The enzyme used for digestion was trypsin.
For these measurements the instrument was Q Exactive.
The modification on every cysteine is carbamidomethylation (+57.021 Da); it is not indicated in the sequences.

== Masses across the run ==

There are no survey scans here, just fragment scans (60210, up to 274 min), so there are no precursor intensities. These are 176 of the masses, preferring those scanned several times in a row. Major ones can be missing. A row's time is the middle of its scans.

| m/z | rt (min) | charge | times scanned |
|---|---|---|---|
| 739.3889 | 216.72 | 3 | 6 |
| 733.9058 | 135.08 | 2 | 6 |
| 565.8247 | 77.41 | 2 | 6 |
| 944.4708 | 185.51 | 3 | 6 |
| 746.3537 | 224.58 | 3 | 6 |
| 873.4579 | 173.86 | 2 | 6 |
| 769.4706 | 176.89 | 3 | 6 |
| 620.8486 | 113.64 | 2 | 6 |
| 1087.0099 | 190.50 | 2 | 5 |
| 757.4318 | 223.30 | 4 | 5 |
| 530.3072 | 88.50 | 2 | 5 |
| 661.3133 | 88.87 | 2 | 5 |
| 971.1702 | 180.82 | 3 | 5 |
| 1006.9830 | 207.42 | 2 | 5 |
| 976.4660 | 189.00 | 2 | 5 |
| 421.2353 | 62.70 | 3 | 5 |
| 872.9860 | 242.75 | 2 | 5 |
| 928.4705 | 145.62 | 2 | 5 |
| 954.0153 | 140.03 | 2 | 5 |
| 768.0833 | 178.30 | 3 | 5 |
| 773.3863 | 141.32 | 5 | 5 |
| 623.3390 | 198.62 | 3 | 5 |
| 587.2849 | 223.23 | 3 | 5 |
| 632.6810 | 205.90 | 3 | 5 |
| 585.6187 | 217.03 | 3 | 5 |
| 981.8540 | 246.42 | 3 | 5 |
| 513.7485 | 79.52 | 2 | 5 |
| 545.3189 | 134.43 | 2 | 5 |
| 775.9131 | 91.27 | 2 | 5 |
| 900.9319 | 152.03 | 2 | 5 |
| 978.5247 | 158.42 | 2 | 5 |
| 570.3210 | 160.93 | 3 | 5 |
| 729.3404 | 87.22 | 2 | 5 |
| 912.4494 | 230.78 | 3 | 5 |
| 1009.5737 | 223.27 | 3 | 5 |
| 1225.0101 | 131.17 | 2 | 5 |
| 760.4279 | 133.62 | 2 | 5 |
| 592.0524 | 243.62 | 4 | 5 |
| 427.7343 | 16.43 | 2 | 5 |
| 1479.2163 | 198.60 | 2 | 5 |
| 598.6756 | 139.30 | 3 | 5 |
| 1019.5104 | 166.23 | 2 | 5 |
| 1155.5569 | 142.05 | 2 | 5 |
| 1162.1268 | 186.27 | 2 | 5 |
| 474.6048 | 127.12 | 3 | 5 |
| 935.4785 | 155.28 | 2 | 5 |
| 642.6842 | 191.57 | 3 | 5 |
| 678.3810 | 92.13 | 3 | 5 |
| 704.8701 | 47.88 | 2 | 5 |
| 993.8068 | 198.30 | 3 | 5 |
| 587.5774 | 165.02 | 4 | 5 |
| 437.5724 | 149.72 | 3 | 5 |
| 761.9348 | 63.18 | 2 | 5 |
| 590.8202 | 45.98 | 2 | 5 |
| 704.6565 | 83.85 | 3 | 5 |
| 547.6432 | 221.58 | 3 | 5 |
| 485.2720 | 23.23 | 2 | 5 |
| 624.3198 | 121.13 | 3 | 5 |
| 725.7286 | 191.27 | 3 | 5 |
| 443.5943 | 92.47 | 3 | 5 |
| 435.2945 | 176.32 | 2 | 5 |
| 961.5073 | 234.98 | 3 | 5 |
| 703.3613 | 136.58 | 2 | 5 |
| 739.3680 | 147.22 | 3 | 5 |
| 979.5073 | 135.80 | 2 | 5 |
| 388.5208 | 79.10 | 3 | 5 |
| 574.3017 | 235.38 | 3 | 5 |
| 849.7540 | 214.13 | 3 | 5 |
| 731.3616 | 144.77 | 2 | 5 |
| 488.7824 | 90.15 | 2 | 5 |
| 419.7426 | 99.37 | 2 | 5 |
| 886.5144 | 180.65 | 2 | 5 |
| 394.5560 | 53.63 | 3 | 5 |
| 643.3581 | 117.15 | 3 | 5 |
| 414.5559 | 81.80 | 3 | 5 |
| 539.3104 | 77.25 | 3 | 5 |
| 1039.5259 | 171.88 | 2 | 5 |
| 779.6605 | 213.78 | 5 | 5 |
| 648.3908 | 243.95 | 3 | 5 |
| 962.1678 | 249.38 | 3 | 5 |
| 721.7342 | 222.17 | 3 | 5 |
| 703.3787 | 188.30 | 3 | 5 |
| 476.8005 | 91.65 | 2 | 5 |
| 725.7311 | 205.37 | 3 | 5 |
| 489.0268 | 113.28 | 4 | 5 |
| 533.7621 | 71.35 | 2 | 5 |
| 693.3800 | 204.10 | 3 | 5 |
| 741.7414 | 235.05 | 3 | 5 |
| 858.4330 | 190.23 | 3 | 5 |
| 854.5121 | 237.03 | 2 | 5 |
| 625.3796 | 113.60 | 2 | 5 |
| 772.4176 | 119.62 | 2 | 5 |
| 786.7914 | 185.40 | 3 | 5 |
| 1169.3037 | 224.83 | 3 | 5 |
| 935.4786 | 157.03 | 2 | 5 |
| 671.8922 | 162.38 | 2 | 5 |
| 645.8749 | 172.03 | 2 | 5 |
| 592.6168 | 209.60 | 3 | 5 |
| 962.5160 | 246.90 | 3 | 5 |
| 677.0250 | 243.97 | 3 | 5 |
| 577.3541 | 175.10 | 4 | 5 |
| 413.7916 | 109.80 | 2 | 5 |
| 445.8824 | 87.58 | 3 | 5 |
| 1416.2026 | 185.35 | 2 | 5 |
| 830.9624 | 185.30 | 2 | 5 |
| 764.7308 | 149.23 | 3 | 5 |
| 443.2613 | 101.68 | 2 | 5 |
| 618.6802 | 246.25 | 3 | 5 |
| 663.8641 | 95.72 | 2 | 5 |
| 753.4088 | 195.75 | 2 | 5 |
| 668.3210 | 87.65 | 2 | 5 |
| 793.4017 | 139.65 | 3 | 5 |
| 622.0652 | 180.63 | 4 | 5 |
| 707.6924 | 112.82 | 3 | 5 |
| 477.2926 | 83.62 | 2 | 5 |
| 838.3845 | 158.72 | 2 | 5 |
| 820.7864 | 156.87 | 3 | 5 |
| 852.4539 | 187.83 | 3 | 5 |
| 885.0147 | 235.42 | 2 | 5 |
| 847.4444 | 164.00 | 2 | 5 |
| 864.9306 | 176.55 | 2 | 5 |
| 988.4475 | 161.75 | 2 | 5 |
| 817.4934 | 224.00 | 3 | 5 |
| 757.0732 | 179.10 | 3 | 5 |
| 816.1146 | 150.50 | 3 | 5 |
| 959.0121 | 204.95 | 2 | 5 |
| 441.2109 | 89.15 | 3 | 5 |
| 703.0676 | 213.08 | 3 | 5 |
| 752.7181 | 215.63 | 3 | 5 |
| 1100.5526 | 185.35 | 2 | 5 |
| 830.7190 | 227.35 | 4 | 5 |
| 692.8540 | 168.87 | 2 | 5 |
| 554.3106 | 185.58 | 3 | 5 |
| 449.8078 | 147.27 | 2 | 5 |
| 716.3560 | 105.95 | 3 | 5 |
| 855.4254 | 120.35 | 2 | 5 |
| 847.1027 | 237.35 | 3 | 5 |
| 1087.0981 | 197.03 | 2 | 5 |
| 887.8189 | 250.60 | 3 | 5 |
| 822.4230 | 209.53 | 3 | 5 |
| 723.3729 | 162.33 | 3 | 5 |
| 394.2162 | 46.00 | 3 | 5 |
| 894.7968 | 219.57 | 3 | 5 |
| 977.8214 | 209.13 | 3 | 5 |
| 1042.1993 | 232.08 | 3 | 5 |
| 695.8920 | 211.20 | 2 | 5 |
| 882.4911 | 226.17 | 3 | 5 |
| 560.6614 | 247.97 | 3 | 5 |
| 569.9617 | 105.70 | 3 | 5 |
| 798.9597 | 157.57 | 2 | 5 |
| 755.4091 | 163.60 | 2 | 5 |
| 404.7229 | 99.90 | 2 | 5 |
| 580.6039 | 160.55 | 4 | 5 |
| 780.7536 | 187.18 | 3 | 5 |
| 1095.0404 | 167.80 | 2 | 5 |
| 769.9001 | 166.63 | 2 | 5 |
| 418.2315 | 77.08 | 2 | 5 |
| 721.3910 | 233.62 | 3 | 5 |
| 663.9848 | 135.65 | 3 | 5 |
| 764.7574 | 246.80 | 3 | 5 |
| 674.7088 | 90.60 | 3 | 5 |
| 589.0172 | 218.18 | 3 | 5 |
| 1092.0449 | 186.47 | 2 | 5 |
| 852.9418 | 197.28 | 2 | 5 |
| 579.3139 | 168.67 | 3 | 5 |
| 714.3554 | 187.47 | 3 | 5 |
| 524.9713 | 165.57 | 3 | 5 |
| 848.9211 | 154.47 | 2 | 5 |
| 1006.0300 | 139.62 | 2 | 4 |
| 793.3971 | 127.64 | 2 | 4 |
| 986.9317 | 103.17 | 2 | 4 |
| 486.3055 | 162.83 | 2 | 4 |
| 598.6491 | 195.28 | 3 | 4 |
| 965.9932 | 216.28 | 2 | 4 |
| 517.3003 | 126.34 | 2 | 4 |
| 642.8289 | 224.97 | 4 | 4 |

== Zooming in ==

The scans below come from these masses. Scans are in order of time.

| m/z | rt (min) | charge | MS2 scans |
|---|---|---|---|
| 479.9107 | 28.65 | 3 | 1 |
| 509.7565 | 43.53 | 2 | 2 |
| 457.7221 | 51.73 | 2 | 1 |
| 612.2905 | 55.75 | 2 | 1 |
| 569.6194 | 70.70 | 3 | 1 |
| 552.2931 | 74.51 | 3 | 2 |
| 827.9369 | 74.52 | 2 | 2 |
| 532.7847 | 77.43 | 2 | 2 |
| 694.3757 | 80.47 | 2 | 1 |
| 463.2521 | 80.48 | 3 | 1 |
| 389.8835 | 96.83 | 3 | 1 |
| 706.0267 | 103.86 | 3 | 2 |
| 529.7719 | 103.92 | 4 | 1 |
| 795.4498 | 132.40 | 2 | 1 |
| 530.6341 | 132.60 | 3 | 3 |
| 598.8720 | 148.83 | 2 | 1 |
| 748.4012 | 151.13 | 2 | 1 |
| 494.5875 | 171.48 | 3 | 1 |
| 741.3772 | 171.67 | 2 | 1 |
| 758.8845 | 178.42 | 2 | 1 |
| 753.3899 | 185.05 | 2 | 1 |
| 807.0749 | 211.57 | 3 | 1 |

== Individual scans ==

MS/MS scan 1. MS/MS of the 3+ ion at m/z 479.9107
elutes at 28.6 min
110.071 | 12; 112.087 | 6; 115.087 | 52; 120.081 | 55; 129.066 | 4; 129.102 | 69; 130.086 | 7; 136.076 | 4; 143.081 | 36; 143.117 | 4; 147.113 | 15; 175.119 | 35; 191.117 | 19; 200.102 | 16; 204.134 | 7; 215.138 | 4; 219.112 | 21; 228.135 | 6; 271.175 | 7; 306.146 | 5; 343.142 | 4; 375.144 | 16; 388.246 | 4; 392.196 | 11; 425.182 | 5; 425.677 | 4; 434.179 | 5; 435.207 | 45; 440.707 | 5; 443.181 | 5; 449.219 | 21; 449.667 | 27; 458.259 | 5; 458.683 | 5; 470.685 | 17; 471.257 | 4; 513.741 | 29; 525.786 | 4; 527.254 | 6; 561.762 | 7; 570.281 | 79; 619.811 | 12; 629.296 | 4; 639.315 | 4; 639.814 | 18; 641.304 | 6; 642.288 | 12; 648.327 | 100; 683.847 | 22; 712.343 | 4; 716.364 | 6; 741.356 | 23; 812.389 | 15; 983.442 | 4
Top hit: AAGVLENHEEGRR (0.99)
Interpreted peaks: 110.071 immonium H, 112.087 immonium R-NH3, 115.087 a2, 129.066 AG internal, 143.081 b2, 175.119 y1, 200.102 b3, 228.135 AGV internal, 388.246 y3, 392.196 y6++, 440.707 y7-NH3++, 449.219 y7++, 513.741 y8++, 561.762 y9-NH3++, 570.281 y9++, 619.811 y10++, 629.296 y5-NH3, 639.315 y11-H2O++, 639.814 y11-NH3++, 648.327 y11++, 683.847 y12++

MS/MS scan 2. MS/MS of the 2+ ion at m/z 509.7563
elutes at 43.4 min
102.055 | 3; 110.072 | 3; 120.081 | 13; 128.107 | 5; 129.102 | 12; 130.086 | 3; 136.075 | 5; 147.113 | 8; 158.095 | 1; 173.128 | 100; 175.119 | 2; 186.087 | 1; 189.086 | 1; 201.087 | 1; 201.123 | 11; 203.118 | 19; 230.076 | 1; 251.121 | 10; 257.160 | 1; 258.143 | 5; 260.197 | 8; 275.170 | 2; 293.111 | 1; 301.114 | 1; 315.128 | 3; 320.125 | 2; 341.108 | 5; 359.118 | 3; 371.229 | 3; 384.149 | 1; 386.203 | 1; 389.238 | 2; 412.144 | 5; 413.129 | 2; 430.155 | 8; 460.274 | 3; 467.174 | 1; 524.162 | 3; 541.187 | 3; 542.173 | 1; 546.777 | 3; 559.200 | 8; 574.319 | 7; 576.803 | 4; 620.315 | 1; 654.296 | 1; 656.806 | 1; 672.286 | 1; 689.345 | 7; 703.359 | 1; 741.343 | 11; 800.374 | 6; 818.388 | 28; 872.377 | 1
Top hit: SIEDNAEIK (0.99)
Interpreted peaks: 102.055 immonium E, 129.102 y1-H2O, 130.086 y1-NH3, 147.113 y1, 173.128 a2, 186.087 NA internal, 201.087 AE internal, 201.123 b2, 230.076 DN internal, 260.197 y2, 301.114 DNA internal, 315.128 NAE internal, 341.108 EDN-H2O internal, 359.118 EDN internal, 371.229 y3-H2O, 389.238 y3, 430.155 EDNA internal, 460.274 y4, 574.319 y5, 689.345 y6, 800.374 y7-H2O, 818.388 y7

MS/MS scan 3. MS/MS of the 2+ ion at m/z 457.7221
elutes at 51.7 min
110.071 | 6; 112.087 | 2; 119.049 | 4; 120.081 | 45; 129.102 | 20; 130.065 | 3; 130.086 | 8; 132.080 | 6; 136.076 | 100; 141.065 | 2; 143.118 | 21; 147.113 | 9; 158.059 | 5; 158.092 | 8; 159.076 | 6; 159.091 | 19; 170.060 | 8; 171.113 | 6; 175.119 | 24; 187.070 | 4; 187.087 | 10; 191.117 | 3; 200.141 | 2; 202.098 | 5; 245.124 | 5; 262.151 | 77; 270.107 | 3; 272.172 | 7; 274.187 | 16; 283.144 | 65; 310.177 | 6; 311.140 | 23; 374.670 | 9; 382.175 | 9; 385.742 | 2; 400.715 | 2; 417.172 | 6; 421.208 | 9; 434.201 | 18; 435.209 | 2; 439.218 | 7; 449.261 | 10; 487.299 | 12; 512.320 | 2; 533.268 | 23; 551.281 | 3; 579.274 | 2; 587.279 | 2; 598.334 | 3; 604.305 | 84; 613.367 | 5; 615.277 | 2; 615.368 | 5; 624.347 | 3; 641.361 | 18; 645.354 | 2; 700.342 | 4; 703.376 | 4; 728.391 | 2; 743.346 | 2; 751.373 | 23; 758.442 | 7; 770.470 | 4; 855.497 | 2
Top hit: YFAVGDSR (0.99)
Interpreted peaks: 112.087 immonium R-NH3, 120.081 immonium F, 136.076 immonium Y, 143.118 AV-CO internal, 158.092 y1-NH3, 171.113 AV internal, 175.119 y1, 245.124 y2-NH3, 262.151 y2, 283.144 a2, 311.140 b2, 382.175 b3, 417.172 y4-NH3, 434.201 y4, 533.268 y5, 587.279 y6-NH3, 604.305 y6, 751.373 y7

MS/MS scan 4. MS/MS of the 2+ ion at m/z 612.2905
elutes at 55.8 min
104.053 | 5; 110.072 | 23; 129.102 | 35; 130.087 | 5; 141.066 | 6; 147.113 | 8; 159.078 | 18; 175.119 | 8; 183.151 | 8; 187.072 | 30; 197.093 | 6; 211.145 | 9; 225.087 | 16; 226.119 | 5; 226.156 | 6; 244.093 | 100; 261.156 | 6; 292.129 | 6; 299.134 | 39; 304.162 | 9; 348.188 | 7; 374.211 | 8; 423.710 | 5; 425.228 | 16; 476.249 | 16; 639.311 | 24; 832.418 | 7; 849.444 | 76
Top hit: GEGMPLYQSNK (0.99)
Interpreted peaks: 104.053 immonium M, 129.102 y1-H2O, 130.087 y1-NH3, 147.113 y1, 159.078 a2, 183.151 PL-CO internal, 187.072 b2, 211.145 PL internal, 244.093 b3, 261.156 y2, 292.129 YQ internal, 348.188 y3, 374.211 PLY internal, 425.228 y7++, 476.249 y4, 639.311 y5, 832.418 y7-NH3, 849.444 y7

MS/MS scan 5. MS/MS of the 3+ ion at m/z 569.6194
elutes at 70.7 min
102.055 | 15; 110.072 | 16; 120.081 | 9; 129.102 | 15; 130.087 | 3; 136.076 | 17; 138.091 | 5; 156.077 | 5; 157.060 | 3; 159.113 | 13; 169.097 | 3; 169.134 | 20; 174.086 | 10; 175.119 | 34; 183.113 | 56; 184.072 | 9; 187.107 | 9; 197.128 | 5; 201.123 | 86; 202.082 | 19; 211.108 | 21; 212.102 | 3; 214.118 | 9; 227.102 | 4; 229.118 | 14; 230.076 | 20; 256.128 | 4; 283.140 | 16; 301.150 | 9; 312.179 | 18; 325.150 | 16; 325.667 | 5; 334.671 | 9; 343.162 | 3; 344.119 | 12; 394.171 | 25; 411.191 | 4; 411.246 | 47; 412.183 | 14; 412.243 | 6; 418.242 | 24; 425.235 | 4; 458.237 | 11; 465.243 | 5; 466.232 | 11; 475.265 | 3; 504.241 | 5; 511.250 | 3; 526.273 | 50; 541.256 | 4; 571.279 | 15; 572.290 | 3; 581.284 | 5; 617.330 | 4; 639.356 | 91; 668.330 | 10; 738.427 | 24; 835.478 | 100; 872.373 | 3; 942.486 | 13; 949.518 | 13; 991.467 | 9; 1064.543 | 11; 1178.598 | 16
Top hit: EVNSVNDNPVIDVHR (0.99)
Interpreted peaks: 102.055 a1, 110.072 immonium H, 159.113 SV-CO internal, 169.097 SV-H2O internal, 169.134 PV-CO internal, 174.086 NS-CO internal, 175.119 y1, 184.072 NS-H2O internal, 187.107 SV internal, 197.128 PV internal, 201.123 a2, 202.082 NS internal, 211.108 b2-H2O, 212.102 NP internal, 214.118 VN internal, 229.118 b2, 230.076 ND internal, 283.140 VNS-H2O internal, 301.150 VNS internal, 312.179 y2, 325.150 b3-H2O, 343.162 b3, 344.119 NDN internal, 411.246 y3, 412.183 b4-H2O, 418.242 y7++, 465.243 IDVH internal, 475.265 y8++, 511.250 b5-H2O, 526.273 y4, 581.284 y10-NH3++, 639.356 y5, 738.427 y6, 835.478 y7, 872.373 b8, 949.518 y8, 1064.543 y9, 1178.598 y10

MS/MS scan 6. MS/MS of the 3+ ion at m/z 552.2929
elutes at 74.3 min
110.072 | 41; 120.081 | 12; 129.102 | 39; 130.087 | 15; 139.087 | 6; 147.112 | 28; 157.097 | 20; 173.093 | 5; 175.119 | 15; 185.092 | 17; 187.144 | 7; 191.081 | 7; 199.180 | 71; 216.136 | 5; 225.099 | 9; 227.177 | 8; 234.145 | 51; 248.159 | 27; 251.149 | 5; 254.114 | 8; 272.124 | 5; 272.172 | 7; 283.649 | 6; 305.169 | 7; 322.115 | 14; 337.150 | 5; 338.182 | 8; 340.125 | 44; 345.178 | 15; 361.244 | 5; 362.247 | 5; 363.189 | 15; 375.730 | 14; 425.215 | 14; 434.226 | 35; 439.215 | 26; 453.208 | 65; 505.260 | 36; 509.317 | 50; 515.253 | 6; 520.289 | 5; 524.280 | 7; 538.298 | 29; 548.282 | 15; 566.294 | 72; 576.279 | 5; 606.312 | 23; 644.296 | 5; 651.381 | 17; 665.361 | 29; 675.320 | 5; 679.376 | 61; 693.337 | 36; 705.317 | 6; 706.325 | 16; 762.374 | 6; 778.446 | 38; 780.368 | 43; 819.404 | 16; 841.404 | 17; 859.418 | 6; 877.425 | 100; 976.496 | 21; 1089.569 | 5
Top hit: LLDSHLVPSSTAAESK (0.99)
Interpreted peaks: 110.072 immonium H, 129.102 y1-H2O, 130.087 y1-NH3, 147.112 y1, 157.097 PS-CO internal, 173.093 y3-H2O++, 185.092 PS internal, 199.180 a2, 216.136 y2-H2O, 225.099 SH internal, 227.177 b2, 234.145 y2, 251.149 HL internal, 254.114 PSS-H2O internal, 272.124 PSS internal, 283.649 b5++, 322.115 DSH-H2O internal, 338.182 SHL internal, 340.125 DSH internal, 345.178 y3-H2O, 363.189 y3, 434.226 y4, 439.215 y9++, 453.208 LDSH internal, 505.260 y5, 538.298 a5, 548.282 b5-H2O, 566.294 b5, 606.312 y6, 651.381 a6, 675.320 y7-H2O, 679.376 b6, 693.337 y7, 706.325 y14-NH3++, 762.374 y8-H2O, 778.446 b7, 780.368 y8, 859.418 y9-H2O, 877.425 y9, 976.496 y10, 1089.569 y11

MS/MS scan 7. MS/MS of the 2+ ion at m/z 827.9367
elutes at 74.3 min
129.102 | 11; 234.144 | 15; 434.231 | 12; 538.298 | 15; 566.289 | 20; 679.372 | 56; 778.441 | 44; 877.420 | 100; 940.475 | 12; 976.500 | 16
The same neutral mass as scan 6, in a different charge state and at about the same time. Recurring here: that scan's b5, b6, b7, y2 and y9.
Top hit: LLDSHLVPSSTAAESK (0.90)
Interpreted peaks: 129.102 y1-H2O, 234.144 y2, 538.298 a5, 566.289 b5, 679.372 b6, 778.441 b7, 877.420 y9

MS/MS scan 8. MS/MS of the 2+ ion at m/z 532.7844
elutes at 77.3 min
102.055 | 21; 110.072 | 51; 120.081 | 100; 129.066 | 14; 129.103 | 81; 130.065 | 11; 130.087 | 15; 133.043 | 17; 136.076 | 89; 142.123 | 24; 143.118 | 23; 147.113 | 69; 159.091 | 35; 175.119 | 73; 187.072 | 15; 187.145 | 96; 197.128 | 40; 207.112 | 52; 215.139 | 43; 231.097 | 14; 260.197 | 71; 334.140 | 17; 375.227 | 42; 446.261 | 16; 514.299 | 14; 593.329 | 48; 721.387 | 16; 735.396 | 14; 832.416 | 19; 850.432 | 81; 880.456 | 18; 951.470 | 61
Top hit: ITEQFADLK (0.99)
Interpreted peaks: 102.055 immonium E, 120.081 immonium F, 129.103 y1-H2O, 130.087 y1-NH3, 147.113 y1, 187.072 AD internal, 187.145 a2, 197.128 b2-H2O, 215.139 b2, 231.097 TE internal, 260.197 y2, 334.140 FAD internal, 375.227 y3, 446.261 y4, 593.329 y5, 721.387 y6, 832.416 y7-H2O, 850.432 y7, 951.470 y8

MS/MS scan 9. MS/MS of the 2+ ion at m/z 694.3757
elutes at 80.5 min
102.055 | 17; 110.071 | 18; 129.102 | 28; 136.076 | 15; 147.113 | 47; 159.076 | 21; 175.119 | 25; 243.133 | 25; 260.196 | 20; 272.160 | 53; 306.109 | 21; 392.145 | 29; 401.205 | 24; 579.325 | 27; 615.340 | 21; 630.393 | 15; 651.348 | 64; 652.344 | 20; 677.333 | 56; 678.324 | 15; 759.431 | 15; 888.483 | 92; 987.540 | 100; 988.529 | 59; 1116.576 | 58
Top hit: SALEVEEIRVDK (0.99)
Interpreted peaks: 102.055 immonium E, 129.102 y1-H2O, 147.113 y1, 159.076 b2, 243.133 LE internal, 272.160 b3, 401.205 b4, 615.340 y10++, 630.393 y5, 759.431 y6, 888.483 y7, 987.540 y8, 1116.576 y9

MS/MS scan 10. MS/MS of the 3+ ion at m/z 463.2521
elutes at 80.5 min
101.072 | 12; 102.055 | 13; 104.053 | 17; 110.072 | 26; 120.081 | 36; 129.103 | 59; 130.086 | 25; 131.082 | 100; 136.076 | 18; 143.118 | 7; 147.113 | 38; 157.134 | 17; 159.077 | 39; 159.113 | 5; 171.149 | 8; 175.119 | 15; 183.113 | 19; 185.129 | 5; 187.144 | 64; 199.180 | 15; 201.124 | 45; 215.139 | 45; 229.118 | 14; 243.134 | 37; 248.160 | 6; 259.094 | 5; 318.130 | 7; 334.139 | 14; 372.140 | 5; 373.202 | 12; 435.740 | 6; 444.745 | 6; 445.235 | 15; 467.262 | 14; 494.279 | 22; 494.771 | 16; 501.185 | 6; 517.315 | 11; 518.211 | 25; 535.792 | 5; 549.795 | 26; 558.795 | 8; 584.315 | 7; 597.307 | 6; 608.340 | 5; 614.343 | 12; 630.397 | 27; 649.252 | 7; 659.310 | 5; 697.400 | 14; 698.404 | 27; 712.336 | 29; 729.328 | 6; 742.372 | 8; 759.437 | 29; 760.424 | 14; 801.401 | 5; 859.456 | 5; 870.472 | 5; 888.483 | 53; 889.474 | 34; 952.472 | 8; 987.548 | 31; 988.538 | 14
Same neutral mass as scan 9, in a different charge state and at about the same time. The peaks in common include scan 9's b2, y1, y5, y6, y7 and y8.
Top hit: SALEVEEIRVDK (0.99)
Interpreted peaks: 102.055 immonium E, 129.103 y1-H2O, 130.086 y1-NH3, 131.082 a2, 147.113 y1, 159.077 b2, 435.740 y7-H2O++, 444.745 y7++, 494.279 y8++, 517.315 y4, 549.795 y9-H2O++, 558.795 y9++, 630.397 y5, 759.437 y6, 870.472 y7-H2O, 888.483 y7, 987.548 y8

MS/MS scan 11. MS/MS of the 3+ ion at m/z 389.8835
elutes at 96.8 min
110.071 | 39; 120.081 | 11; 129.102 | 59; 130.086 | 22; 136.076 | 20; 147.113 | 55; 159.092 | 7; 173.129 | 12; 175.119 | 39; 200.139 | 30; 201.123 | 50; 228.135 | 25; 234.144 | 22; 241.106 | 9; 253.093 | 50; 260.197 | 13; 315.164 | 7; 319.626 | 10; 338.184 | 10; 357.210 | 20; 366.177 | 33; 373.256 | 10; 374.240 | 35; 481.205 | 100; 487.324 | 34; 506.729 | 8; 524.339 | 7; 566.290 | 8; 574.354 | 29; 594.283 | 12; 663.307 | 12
Top hit: no confident match

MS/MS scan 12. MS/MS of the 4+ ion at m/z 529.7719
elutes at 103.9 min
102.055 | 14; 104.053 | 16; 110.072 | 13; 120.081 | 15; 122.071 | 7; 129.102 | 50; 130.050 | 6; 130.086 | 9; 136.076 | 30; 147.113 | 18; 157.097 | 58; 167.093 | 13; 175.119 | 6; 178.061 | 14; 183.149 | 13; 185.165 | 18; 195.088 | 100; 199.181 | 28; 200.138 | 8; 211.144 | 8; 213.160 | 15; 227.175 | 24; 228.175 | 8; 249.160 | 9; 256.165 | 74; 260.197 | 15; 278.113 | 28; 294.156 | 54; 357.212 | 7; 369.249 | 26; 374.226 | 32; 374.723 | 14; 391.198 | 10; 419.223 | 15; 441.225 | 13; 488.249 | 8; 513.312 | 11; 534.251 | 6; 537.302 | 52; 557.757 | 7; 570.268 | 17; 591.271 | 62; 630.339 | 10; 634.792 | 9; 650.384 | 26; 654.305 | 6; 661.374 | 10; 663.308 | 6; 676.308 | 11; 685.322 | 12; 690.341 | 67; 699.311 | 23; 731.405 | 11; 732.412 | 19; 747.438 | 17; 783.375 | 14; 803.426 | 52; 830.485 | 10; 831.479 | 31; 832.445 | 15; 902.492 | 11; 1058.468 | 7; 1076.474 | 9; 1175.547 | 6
Top hit: GHVFEEMQRPGTPLYNIK (0.99)
Interpreted peaks: 102.055 immonium E, 104.053 immonium M, 110.072 immonium H, 120.081 immonium F, 129.102 y1-H2O, 130.086 y1-NH3, 136.076 immonium Y, 147.113 y1, 167.093 a2, 195.088 b2, 260.197 y2, 294.156 b3, 357.212 y3-NH3, 374.226 y6++, 391.198 LYN internal, 441.225 b4, 488.249 PLYN internal, 537.302 y4, 557.757 b9++, 570.268 b5, 634.792 b11++, 650.384 y5, 676.308 b12-H2O++, 685.322 b12++, 699.311 b6, 747.438 y6, 830.485 y7-H2O

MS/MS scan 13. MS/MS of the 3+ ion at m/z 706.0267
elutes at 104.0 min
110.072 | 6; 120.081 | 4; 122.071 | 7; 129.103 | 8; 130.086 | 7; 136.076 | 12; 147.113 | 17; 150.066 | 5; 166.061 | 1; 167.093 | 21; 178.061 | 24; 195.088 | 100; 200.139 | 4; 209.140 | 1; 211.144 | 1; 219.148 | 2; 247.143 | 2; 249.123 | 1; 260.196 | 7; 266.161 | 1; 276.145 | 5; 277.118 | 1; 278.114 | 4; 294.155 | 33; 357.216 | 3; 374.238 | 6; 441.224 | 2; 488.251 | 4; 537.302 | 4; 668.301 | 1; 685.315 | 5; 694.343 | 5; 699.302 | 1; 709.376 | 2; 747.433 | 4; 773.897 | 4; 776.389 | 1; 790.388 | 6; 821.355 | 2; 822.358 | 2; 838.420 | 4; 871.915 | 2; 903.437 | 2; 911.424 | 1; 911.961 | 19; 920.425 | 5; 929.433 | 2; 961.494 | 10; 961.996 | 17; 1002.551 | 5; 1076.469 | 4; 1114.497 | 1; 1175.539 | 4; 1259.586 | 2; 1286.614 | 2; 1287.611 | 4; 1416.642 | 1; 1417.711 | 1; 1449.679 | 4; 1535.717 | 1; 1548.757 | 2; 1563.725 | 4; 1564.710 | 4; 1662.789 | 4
Same neutral mass as scan 12, at another charge and at about the same time. The peaks in common include that scan's b3, b4, b6, b12++, y1, y2, y4 and y6.
Top hit: GHVFEEMQRPGTPLYNIK (0.99)
Interpreted peaks: 110.072 immonium H, 120.081 immonium F, 129.103 y1-H2O, 130.086 y1-NH3, 136.076 immonium Y, 147.113 y1, 167.093 a2, 195.088 b2, 211.144 PL internal, 219.148 VF-CO internal, 247.143 VF internal, 249.123 FE-CO internal, 260.196 y2, 266.161 a3, 276.145 b3-H2O, 277.118 FE internal, 278.114 YN internal, 294.155 b3, 357.216 y3-NH3, 374.238 y3, 441.224 b4, 488.251 PLYN internal, 537.302 y4, 685.315 b12++, 699.302 b6, 709.376 y12++, 747.433 y6, 773.897 y13++, 790.388 b14++, 838.420 y14++, 871.915 b15++, 903.437 y15-NH3++, 911.961 y15++, 920.425 b16-NH3++, 961.494 y16++, 961.996 y16++ M+1, 1002.551 y9, 1114.497 b9, 1449.679 b13-NH3

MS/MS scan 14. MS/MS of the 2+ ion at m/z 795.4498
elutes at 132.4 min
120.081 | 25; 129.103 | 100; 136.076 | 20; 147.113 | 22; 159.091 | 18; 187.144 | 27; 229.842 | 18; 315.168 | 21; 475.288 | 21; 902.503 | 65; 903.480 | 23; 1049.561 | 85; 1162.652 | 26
Top hit: KADLIFGEIQSQIK (0.90)
Interpreted peaks: 120.081 immonium F, 129.103 y1-H2O, 147.113 y1, 315.168 b3, 475.288 y4, 902.503 y8, 1049.561 y9, 1162.652 y10

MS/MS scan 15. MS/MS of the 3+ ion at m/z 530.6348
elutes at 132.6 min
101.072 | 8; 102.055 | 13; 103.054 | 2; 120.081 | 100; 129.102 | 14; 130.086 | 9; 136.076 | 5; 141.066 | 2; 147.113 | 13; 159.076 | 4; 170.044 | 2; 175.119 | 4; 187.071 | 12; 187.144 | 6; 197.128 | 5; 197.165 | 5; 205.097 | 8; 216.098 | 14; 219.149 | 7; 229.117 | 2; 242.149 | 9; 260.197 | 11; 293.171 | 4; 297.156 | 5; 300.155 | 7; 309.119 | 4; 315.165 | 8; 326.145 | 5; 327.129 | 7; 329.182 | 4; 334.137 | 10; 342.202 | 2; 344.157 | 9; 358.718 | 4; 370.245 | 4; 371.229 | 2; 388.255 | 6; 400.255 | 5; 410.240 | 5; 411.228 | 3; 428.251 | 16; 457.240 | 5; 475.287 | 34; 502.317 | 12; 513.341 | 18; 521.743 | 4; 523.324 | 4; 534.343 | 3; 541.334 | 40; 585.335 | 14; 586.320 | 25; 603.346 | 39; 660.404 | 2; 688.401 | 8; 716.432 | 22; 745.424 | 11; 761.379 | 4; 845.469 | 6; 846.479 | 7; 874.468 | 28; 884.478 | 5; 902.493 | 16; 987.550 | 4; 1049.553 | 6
Same neutral mass as scan 14, in a different charge state and at about the same time. Recurring here: scan 14's b3, y1, y4, y8 and y9.
Top hit: KADLIFGEIQSQIK (0.99)
Interpreted peaks: 101.072 immonium Q, 102.055 immonium E, 120.081 immonium F, 129.102 y1-H2O, 130.086 y1-NH3, 147.113 y1, 159.076 AD-CO internal, 187.071 AD internal, 205.097 FG internal, 216.098 QS internal, 229.117 DL internal, 242.149 IQ internal, 260.197 y2, 293.171 y5-H2O++, 297.156 b3-H2O, 300.155 ADL internal, 315.165 b3, 326.145 QSQ-H2O internal, 329.182 IQS internal, 334.137 FGE internal, 342.202 DLI internal, 344.157 QSQ internal, 358.718 y6++, 370.245 y3-H2O, 371.229 y3-NH3, 388.255 y3, 400.255 a4, 410.240 b4-H2O, 411.228 b4-NH3, 428.251 b4, 457.240 IQSQ internal, 475.287 y4, 513.341 a5, 523.324 b5-H2O, 541.334 b5, 585.335 y5-H2O, 586.320 y5-NH3, 603.346 y5, 660.404 a6, 688.401 b6, 716.432 y6, 745.424 b7, 845.469 y7, 874.468 b8, 884.478 y8-H2O, 902.493 y8, 987.550 b9, 1049.553 y9

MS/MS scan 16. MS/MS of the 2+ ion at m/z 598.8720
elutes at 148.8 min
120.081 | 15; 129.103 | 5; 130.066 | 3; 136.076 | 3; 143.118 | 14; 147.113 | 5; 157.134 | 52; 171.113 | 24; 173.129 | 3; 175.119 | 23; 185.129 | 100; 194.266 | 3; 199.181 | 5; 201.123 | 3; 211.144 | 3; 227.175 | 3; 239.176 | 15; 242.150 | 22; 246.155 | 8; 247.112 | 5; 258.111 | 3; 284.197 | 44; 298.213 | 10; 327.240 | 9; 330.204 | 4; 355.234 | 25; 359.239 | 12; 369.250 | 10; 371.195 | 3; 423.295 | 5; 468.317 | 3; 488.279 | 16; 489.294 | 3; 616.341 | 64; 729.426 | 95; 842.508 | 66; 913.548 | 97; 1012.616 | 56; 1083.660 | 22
Top hit: IAVALLQEIAR (0.99)
Interpreted peaks: 143.118 AV-CO internal, 157.134 a2, 171.113 AV internal, 175.119 y1, 185.129 b2, 199.181 LL-CO internal, 227.175 LL internal, 242.150 LQ internal, 246.155 y2, 284.197 b3, 298.213 ALL internal, 327.240 a4, 355.234 b4, 359.239 y3, 371.195 LQE internal, 468.317 b5, 488.279 y4, 616.341 y5, 729.426 y6, 842.508 y7, 913.548 y8, 1012.616 y9, 1083.660 y10

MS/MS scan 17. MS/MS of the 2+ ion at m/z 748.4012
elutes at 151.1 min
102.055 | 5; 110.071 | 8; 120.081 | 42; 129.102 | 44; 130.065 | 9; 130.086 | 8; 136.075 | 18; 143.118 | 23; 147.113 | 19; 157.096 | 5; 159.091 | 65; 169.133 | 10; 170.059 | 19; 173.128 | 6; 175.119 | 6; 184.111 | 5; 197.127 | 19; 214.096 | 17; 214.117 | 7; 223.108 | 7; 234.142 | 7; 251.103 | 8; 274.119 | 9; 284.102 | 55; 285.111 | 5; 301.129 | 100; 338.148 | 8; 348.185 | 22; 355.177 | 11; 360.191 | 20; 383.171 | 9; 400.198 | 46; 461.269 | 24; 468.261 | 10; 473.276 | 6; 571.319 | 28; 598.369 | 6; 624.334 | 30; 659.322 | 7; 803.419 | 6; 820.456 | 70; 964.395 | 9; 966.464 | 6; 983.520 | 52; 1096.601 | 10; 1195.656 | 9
Top hit: WNVIYPVYLNSK (0.99)
Interpreted peaks: 129.102 y1-H2O, 130.086 y1-NH3, 136.075 immonium Y, 147.113 y1, 159.091 immonium W, 169.133 PV-CO internal, 197.127 PV internal, 214.117 NV internal, 234.142 y2, 284.102 b2-NH3, 301.129 b2, 348.185 y3, 360.191 YPV internal, 383.171 b3-NH3, 400.198 b3, 461.269 y4, 473.276 VIYP internal, 624.334 y5, 659.322 b5-NH3, 803.419 y7-NH3, 820.456 y7, 983.520 y8, 1096.601 y9, 1195.656 y10

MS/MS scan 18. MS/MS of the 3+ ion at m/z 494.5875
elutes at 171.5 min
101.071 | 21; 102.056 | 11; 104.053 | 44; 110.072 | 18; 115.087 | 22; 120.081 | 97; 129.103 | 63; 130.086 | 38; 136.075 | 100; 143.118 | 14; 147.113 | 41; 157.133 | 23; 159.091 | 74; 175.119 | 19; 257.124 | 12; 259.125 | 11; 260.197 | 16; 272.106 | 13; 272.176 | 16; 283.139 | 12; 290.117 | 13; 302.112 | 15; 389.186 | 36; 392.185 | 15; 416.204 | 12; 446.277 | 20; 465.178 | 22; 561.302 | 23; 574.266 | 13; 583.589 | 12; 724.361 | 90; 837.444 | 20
Top hit: MSGIQGAIYDWIK (0.99)
Interpreted peaks: 101.071 immonium Q, 104.053 immonium M, 129.103 y1-H2O, 130.086 y1-NH3, 136.075 immonium Y, 147.113 y1, 159.091 immonium W, 257.124 QGA internal, 260.197 y2, 302.112 DW internal, 389.186 b4, 446.277 y3, 465.178 YDW internal, 561.302 y4, 574.266 b6, 724.361 y5, 837.444 y6

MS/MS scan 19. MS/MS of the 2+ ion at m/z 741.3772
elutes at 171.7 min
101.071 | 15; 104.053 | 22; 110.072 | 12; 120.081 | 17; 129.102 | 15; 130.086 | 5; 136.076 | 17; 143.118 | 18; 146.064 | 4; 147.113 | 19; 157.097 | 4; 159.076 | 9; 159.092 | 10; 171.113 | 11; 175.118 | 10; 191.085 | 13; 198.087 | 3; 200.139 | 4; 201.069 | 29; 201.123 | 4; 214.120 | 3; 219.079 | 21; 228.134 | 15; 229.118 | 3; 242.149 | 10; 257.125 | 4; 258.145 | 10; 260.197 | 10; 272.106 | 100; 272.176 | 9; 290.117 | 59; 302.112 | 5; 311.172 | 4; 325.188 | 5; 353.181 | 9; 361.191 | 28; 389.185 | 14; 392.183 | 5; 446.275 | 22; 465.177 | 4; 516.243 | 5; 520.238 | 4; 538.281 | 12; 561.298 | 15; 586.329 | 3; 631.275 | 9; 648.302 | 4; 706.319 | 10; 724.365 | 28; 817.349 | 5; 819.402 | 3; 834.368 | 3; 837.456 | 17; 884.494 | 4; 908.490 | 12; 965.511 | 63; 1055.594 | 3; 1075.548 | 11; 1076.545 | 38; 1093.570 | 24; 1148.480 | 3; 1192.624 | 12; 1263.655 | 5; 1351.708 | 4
Same neutral mass as scan 18, at another charge and at about the same time. Recurring here: that scan's b4, y1, y2, y3, y4, y5 and y6.
Top hit: MSGIQGAIYDWIK (0.99)
Interpreted peaks: 101.071 immonium Q, 104.053 immonium M, 129.102 y1-H2O, 130.086 y1-NH3, 136.076 immonium Y, 143.118 GI-CO internal, 147.113 y1, 159.092 immonium W, 171.113 GI internal, 191.085 a2, 201.069 b2-H2O, 219.079 b2, 242.149 IQ internal, 257.125 QGA internal, 258.145 SGI internal, 260.197 y2, 302.112 DW internal, 361.191 a4, 389.185 b4, 392.183 IYD internal, 446.275 y3, 465.177 YDW internal, 538.281 y9-H2O++, 561.298 y4, 724.365 y5, 837.456 y6, 908.490 y7, 965.511 y8, 1075.548 y9-H2O, 1076.545 y9-NH3, 1093.570 y9, 1263.655 y11

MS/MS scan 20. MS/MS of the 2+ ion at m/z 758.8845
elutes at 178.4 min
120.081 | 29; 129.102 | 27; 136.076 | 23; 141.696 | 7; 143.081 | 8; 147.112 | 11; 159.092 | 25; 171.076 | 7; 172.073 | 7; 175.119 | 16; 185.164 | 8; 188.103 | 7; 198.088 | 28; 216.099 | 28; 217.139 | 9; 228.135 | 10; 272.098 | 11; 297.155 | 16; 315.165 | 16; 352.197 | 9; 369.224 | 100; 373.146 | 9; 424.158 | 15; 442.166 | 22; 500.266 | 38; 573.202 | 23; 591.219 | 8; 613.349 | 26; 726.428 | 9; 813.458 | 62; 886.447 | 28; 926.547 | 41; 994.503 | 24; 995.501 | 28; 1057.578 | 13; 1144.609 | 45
Top hit: (carb)-GNGTSMISLIMPPR (0.85)
Interpreted peaks: 172.073 NG internal, 175.119 y1, 272.098 b3, 352.197 y3-NH3, 369.224 y3, 373.146 b4, 442.166 b5-H2O, 500.266 y4, 573.202 b6-H2O, 591.219 b6, 613.349 y5, 726.428 y6, 813.458 y7, 926.547 y8, 1057.578 y9, 1144.609 y10

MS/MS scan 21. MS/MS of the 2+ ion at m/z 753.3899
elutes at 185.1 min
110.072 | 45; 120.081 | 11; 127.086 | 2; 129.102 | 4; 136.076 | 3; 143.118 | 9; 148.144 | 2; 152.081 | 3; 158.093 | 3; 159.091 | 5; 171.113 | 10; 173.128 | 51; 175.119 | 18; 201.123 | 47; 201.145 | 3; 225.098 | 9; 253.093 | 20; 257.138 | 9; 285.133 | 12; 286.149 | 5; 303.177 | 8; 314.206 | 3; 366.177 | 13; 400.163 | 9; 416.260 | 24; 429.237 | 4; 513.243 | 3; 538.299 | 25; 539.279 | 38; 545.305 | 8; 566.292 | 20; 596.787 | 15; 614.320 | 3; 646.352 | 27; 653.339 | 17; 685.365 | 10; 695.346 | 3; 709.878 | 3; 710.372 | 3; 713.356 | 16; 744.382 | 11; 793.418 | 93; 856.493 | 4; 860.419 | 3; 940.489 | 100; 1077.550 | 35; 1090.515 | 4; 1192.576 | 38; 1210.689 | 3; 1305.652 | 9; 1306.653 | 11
Top hit: SLLDHFFTELGAR (0.99)
Interpreted peaks: 110.072 immonium H, 120.081 immonium F, 143.118 LG-CO internal, 158.093 y1-NH3, 171.113 LG internal, 173.128 a2, 175.119 y1, 201.123 b2, 225.098 DH-CO internal, 253.093 DH internal, 257.138 HF-CO internal, 285.133 HF internal, 286.149 y3-NH3, 303.177 y3, 314.206 b3, 366.177 LDH internal, 400.163 DHF internal, 416.260 y4, 429.237 b4, 513.243 LDHF internal, 538.299 a5, 539.279 y9++, 545.305 y5, 566.292 b5, 596.787 y10++, 646.352 y6, 653.339 y11++, 685.365 a6, 695.346 b6-H2O, 709.878 y12++, 713.356 b6, 744.382 prec-H2O++, 793.418 y7, 860.419 b7, 940.489 y8, 1077.550 y9, 1090.515 b9, 1192.576 y10, 1305.652 y11, 1306.653 y11 M+1

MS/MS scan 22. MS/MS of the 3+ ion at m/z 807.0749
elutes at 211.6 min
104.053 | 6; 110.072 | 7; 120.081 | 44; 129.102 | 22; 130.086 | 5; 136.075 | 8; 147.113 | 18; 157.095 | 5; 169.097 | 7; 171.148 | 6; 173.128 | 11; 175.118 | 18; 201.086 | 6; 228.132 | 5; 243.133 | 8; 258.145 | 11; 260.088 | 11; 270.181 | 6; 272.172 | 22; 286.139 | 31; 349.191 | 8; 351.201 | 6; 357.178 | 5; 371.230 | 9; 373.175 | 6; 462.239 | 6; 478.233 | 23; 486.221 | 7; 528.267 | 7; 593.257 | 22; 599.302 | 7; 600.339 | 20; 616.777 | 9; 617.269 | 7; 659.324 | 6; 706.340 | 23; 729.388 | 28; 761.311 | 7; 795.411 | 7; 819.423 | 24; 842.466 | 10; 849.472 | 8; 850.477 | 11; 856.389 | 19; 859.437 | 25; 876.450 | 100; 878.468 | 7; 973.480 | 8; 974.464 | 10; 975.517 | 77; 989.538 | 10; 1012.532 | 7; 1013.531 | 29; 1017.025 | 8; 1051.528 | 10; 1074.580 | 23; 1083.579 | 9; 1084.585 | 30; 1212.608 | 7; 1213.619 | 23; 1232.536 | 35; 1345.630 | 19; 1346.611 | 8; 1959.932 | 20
Top hit: EAMDKGELVSDGLVVGLIDEAMK (0.99)
Interpreted peaks: 104.053 immonium M, 129.102 y1-H2O, 130.086 y1-NH3, 147.113 y1, 157.095 VG internal, 201.086 b2, 243.133 EL internal, 260.088 SDG internal, 270.181 GLV internal, 286.139 DGL internal, 349.191 y3, 478.233 y4, 593.257 y5, 616.777 b12++, 706.340 y6, 761.311 b7, 819.423 y7, 856.389 b8-H2O, 876.450 y8, 973.480 b9, 975.517 y9, 1074.580 y10, 1232.536 b12, 1345.630 b13

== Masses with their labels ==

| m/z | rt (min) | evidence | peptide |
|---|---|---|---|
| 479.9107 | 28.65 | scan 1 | AAGVLENHEEGRR |
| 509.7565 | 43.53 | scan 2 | SIEDNAEIK |
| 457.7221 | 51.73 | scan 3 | YFAVGDSR |
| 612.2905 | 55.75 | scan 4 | GEGMPLYQSNK |
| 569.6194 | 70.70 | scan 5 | EVNSVNDNPVIDVHR |
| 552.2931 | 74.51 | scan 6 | LLDSHLVPSSTAAESK |
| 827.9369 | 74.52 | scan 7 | LLDSHLVPSSTAAESK |
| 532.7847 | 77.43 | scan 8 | ITEQFADLK |
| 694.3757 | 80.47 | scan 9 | SALEVEEIRVDK |
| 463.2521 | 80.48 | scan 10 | SALEVEEIRVDK |
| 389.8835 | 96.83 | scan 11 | not assigned |
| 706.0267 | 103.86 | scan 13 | GHVFEEMQRPGTPLYNIK |
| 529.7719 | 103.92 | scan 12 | GHVFEEMQRPGTPLYNIK |
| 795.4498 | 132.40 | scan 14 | KADLIFGEIQSQIK |
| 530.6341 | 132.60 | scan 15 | KADLIFGEIQSQIK |
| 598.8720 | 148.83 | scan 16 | IAVALLQEIAR |
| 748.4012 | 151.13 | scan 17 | WNVIYPVYLNSK |
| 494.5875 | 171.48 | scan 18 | MSGIQGAIYDWIK |
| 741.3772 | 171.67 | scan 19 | MSGIQGAIYDWIK |
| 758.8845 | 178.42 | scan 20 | (carb)-GNGTSMISLIMPPR |
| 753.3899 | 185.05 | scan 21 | SLLDHFFTELGAR |
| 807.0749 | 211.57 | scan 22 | EAMDKGELVSDGLVVGLIDEAMK |